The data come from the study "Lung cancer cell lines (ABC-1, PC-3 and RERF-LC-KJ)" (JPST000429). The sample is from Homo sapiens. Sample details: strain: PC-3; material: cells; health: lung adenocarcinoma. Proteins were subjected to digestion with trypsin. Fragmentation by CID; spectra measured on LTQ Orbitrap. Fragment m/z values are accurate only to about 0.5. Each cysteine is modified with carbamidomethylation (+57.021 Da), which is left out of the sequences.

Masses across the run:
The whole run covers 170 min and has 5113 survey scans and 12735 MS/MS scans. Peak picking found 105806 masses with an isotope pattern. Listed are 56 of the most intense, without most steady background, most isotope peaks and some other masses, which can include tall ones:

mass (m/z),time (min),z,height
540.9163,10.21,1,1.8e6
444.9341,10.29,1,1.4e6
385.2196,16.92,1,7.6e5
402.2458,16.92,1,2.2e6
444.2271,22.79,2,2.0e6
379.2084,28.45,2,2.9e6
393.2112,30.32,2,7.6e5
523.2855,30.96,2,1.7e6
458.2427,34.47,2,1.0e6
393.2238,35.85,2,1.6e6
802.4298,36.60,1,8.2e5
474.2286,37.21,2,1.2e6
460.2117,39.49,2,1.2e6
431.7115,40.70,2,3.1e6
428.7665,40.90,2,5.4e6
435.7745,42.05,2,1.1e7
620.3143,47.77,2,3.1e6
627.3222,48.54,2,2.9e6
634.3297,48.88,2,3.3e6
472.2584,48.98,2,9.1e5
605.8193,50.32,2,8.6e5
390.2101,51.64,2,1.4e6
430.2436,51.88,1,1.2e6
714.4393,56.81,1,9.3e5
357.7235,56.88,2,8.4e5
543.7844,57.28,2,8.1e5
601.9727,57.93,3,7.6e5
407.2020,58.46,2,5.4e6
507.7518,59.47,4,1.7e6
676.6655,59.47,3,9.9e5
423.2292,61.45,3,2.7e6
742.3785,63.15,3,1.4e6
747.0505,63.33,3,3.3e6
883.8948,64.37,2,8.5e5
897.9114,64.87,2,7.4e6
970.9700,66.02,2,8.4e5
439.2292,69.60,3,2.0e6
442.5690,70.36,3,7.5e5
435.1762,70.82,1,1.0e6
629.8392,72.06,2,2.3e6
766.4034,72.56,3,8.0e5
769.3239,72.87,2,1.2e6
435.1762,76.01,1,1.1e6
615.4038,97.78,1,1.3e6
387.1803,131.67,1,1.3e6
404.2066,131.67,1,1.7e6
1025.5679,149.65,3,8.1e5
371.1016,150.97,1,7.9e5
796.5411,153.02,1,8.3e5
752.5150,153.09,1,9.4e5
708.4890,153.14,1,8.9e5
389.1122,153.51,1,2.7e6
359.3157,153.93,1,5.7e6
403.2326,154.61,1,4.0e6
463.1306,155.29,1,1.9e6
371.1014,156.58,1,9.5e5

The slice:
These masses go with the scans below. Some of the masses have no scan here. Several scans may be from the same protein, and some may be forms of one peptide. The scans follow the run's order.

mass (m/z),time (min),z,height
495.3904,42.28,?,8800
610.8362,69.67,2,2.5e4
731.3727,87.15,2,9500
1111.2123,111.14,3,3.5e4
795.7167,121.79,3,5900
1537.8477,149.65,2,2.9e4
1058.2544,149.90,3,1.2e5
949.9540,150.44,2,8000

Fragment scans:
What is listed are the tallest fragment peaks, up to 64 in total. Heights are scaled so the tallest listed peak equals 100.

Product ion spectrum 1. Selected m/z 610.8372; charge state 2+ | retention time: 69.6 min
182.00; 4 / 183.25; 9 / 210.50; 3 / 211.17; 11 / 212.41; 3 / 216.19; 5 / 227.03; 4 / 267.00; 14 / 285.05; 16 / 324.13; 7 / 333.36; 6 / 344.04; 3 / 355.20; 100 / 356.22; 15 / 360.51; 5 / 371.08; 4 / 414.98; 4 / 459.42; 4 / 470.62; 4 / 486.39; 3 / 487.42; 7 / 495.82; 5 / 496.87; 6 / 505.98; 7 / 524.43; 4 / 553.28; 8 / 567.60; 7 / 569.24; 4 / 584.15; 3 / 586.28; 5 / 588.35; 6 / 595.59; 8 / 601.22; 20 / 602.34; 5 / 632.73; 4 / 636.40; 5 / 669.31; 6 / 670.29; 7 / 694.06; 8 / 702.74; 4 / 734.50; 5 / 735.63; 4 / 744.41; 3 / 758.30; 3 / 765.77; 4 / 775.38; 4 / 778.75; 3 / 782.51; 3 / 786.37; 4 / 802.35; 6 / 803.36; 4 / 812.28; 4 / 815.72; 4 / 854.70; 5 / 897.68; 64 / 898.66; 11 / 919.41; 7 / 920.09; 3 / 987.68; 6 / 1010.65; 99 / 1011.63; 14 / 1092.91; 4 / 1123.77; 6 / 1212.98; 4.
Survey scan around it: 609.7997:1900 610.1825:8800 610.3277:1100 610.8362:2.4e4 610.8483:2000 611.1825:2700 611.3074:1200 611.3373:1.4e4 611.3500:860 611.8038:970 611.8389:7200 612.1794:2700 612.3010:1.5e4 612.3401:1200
Sequence: [Gln->pyro-Glu]-QVLDLYALFR, probability 70%; PILYSNWLSK, probability 15%
Different peptides fit this precursor.
Source protein: AT-rich interactive domain-containing protein 3C (ARID3C, A6NKF2), if the peptide is right
Labelled peaks (first sequence):
y5+	669.31
y6+	782.51
y7+	897.68
y8+	1010.65
b2+	211.17
b3+	324.13
b7+	786.37
a2+	183.25
y7+ iso1	898.66
y8+ iso1	1011.63

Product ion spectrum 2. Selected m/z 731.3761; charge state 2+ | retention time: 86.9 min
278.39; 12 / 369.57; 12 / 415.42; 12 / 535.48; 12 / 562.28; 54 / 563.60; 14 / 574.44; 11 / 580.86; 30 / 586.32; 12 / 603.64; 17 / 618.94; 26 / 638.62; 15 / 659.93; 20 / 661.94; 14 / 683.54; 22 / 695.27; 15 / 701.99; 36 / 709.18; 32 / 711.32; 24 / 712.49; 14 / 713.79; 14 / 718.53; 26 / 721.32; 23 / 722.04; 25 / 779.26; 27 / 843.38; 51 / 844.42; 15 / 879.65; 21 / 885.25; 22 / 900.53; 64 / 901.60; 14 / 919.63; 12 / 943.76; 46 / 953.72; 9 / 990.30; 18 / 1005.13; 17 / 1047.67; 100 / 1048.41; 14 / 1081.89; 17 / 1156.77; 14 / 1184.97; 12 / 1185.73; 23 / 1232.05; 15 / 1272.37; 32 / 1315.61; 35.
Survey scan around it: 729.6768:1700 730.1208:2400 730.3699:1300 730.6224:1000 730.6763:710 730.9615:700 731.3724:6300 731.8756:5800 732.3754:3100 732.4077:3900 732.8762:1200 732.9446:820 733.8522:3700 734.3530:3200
Sequence: [Carbamyl]-EEIFGPVQQIMK, probability 90%
Source protein: Aldehyde dehydrogenase 1A1 (ALDH1A1, P00352)
Labelled peaks:
y2+	278.39
y7+	843.38
y8+	900.53
y9+	1047.67
y10++	580.86
b3+	415.42
b4+	562.28
b8+	943.76
b11+	1315.61
y7+ iso1	844.42
y8+ iso1	901.60

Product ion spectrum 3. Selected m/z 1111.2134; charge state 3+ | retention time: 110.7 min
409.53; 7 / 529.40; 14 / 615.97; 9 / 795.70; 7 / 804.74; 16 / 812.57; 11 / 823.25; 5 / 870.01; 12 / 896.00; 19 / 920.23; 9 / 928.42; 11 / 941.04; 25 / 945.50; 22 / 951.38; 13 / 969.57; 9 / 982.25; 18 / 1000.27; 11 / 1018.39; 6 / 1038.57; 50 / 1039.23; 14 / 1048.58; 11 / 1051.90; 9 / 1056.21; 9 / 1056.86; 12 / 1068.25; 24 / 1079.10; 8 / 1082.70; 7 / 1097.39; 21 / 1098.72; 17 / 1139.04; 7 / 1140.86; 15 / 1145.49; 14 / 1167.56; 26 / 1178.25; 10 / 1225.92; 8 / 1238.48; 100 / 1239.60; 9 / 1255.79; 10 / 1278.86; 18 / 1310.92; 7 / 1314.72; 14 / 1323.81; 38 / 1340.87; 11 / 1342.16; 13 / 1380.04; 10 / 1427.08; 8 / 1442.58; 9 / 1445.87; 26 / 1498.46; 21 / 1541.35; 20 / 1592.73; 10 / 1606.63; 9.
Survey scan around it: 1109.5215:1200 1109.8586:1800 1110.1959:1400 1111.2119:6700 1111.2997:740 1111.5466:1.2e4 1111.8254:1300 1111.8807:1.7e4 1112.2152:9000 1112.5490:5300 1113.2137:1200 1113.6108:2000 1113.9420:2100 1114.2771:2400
Sequence: [Carbamyl]-AITISSALQAGTVWVNCYGVVSAQCPFGGFK, probability 35%
Source protein: Aldehyde dehydrogenase 1A1 (ALDH1A1, P00352), if the peptide is right
Labelled peaks:
y7+	812.57
y10+	1098.72
y16++	896.00
y17++	945.50
y18++	1038.57
y27++	1445.87
b5+	529.40
b11+	1056.86
b19++	1018.39
b20++	1068.25
b25++	1340.87
y7-NH3+	795.70

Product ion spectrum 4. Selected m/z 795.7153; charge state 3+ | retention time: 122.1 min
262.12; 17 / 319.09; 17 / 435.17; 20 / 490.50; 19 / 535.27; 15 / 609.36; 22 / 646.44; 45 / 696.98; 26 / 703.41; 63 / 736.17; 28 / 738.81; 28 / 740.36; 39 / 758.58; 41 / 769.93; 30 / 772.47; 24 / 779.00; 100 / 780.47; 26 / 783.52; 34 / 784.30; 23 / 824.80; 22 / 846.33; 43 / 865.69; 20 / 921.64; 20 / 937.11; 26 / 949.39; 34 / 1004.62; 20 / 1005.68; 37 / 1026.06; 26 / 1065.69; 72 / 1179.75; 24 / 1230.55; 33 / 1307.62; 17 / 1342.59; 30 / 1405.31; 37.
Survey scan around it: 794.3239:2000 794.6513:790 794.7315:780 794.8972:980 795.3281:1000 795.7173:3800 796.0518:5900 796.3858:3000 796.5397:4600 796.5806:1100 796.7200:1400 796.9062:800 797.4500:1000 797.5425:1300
Sequence: no confident match

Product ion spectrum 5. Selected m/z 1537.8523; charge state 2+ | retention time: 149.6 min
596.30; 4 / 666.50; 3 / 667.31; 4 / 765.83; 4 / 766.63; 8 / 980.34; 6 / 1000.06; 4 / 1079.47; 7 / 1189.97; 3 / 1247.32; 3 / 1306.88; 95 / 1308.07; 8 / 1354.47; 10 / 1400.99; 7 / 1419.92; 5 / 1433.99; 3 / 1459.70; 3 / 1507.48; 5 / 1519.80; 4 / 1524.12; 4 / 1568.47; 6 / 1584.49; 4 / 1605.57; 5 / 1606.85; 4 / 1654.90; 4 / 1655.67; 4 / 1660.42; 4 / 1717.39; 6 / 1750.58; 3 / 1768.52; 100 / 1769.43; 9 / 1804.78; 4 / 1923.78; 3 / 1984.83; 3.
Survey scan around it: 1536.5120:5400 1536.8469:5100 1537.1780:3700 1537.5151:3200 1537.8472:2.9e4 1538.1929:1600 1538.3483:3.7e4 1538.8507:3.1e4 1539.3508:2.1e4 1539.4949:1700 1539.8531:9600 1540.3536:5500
Sequence: [Carbamyl]-IVAVIGAVVDVQFDEGLPPILNALEVQGR, probability 40%
Source protein: ATP synthase F(1) complex subunit beta, mitochondrial (ATP5F1B, P06576), if the peptide is right
Labelled peaks:
y12+	1306.88
y13+	1419.92
y15+	1605.57
b6+	596.30
b7+	667.31
b10+	980.34
b11+	1079.47
b13+	1354.47
b17+	1768.52
y12+ iso1	1308.07
b17+ iso1	1769.43

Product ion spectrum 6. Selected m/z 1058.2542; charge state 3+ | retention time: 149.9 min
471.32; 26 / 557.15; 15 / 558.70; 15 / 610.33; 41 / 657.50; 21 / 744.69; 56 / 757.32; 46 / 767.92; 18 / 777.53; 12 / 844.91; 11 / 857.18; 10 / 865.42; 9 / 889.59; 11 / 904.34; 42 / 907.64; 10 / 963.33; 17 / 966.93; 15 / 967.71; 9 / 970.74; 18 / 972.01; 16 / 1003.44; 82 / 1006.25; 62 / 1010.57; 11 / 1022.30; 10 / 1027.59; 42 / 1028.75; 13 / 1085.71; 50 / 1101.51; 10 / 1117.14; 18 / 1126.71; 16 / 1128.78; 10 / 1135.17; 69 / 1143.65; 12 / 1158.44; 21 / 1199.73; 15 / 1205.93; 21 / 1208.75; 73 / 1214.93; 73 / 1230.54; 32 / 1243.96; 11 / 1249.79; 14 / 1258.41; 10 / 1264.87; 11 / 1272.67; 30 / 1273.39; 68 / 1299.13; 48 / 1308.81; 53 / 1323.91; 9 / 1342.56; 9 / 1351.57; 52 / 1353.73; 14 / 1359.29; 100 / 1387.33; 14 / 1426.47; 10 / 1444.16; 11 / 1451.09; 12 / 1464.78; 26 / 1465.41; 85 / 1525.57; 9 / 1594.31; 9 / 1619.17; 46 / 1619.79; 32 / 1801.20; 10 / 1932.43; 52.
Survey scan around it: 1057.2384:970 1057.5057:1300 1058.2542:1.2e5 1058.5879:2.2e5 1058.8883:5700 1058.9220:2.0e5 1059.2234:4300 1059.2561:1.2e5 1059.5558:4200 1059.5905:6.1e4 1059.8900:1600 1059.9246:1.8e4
Sequence: [Carbamyl]-IEGLTAEFVNLEFLSLINVGLISVSNLPK, probability 90%
Source protein: Acidic leucine-rich nuclear phosphoprotein 32 family member B (ANP32B, Q92688)
Labelled peaks:
y4+	471.32
y6+	657.50
y9+	970.74
y10+	1027.59
y11+	1126.71
y13+	1353.73
y15++	777.53
y17++	907.64
y18++	972.01
y20++	1085.71
y21++	1135.17
y22++	1208.75
y23++	1273.39
y24++	1308.81
y25++	1359.29
y27++	1444.16
b5+	557.15
b7+	757.32
b8+	904.34
b9+	1003.44
b11+	1230.54
b14+	1619.79
b17++	966.93
b21++	1158.44
b22++	1214.93
b25++	1351.57
b27++	1465.41
y10-NH3+	1010.57
y22-H2O++	1199.73
b6-H2O+	610.33
b15-H2O++	844.91
b23-H2O++	1249.79
b24-H2O++	1299.13
b12-NH3+ or b25-H2O++	1342.56

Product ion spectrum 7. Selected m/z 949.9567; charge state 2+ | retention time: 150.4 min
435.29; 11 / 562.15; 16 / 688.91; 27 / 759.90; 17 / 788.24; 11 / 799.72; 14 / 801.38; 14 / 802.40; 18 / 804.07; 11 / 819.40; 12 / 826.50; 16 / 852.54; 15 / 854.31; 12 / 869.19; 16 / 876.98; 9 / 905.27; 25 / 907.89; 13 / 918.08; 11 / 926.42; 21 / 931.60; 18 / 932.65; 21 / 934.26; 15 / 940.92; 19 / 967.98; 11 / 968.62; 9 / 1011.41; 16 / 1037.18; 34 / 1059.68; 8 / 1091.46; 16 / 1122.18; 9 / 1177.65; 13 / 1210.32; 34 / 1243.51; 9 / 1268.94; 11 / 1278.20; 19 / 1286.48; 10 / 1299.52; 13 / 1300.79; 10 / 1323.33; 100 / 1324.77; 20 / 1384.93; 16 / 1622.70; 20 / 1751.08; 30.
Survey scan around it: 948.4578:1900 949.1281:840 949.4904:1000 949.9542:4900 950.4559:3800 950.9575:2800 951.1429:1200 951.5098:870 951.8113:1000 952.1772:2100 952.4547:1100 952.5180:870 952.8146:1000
Sequence: [Carbamyl]-WYITDFVELLGELEE, probability 85%
Source protein: Phosphoserine phosphatase (PSPH, P78330)
Labelled peaks:
y7+	802.40
y10+	1177.65
b6+	869.19
b9+	1210.32
b10+	1323.33
b13+	1622.70
precursor-H2O++	940.92

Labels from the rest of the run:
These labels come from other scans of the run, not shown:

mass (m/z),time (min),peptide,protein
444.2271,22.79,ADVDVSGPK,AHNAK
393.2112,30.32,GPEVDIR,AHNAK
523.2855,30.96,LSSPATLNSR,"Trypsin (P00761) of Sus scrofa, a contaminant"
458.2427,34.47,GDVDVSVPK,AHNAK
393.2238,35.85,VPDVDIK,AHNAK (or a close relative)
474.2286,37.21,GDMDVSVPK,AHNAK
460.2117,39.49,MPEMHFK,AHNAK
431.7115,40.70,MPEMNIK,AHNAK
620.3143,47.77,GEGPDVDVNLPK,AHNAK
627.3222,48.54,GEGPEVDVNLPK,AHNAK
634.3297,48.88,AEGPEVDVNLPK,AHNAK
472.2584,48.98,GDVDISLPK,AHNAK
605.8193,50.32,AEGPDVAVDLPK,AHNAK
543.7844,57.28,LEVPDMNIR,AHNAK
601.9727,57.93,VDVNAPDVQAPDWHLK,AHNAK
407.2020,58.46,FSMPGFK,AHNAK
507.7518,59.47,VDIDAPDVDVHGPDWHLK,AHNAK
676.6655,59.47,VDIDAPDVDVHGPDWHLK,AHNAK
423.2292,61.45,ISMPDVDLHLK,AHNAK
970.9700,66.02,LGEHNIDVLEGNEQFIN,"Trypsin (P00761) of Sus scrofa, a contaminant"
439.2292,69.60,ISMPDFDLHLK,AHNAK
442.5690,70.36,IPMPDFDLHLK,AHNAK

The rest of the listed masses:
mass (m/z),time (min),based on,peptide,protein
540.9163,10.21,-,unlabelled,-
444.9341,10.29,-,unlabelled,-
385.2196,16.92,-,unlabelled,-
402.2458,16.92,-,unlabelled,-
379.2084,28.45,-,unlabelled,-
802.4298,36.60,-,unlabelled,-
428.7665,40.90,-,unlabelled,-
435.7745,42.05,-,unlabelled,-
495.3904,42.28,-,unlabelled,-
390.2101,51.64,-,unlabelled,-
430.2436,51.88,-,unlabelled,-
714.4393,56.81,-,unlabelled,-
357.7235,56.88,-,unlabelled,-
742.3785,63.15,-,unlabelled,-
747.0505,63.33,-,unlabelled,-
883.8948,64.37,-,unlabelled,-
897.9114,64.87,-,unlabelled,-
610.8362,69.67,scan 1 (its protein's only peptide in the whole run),[Gln->pyro-Glu]-QVLDLYALFR (uncertain),"ARID3C, if the peptide is right (rests on one peptide)"
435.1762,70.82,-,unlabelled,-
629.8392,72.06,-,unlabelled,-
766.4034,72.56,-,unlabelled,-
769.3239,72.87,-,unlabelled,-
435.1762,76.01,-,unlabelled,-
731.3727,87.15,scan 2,[Carbamyl]-EEIFGPVQQIMK,ALDH1A1
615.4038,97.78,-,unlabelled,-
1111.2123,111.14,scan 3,[Carbamyl]-AITISSALQAGTVWVNCYGVVSAQCPFGGFK (only a guess),"ALDH1A1, if the peptide is right"
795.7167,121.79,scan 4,unlabelled,-
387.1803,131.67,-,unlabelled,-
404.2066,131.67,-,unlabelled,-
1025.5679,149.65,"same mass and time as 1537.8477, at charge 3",[Carbamyl]-IVAVIGAVVDVQFDEGLPPILNALEVQGR (only a guess),"ATP5F1B, if the peptide is right"
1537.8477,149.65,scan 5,[Carbamyl]-IVAVIGAVVDVQFDEGLPPILNALEVQGR (only a guess),"ATP5F1B, if the peptide is right"
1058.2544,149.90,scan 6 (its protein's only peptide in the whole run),[Carbamyl]-IEGLTAEFVNLEFLSLINVGLISVSNLPK,ANP32B (rests on one peptide)
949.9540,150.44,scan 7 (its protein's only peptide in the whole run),[Carbamyl]-WYITDFVELLGELEE,PSPH (rests on one peptide)
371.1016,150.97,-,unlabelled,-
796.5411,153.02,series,"probably an ethoxylated polymer, one of a series with steps of C2H4O",-
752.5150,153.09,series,"probably an ethoxylated polymer, one of a series with steps of C2H4O",-
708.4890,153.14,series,"probably an ethoxylated polymer, one of a series with steps of C2H4O",-
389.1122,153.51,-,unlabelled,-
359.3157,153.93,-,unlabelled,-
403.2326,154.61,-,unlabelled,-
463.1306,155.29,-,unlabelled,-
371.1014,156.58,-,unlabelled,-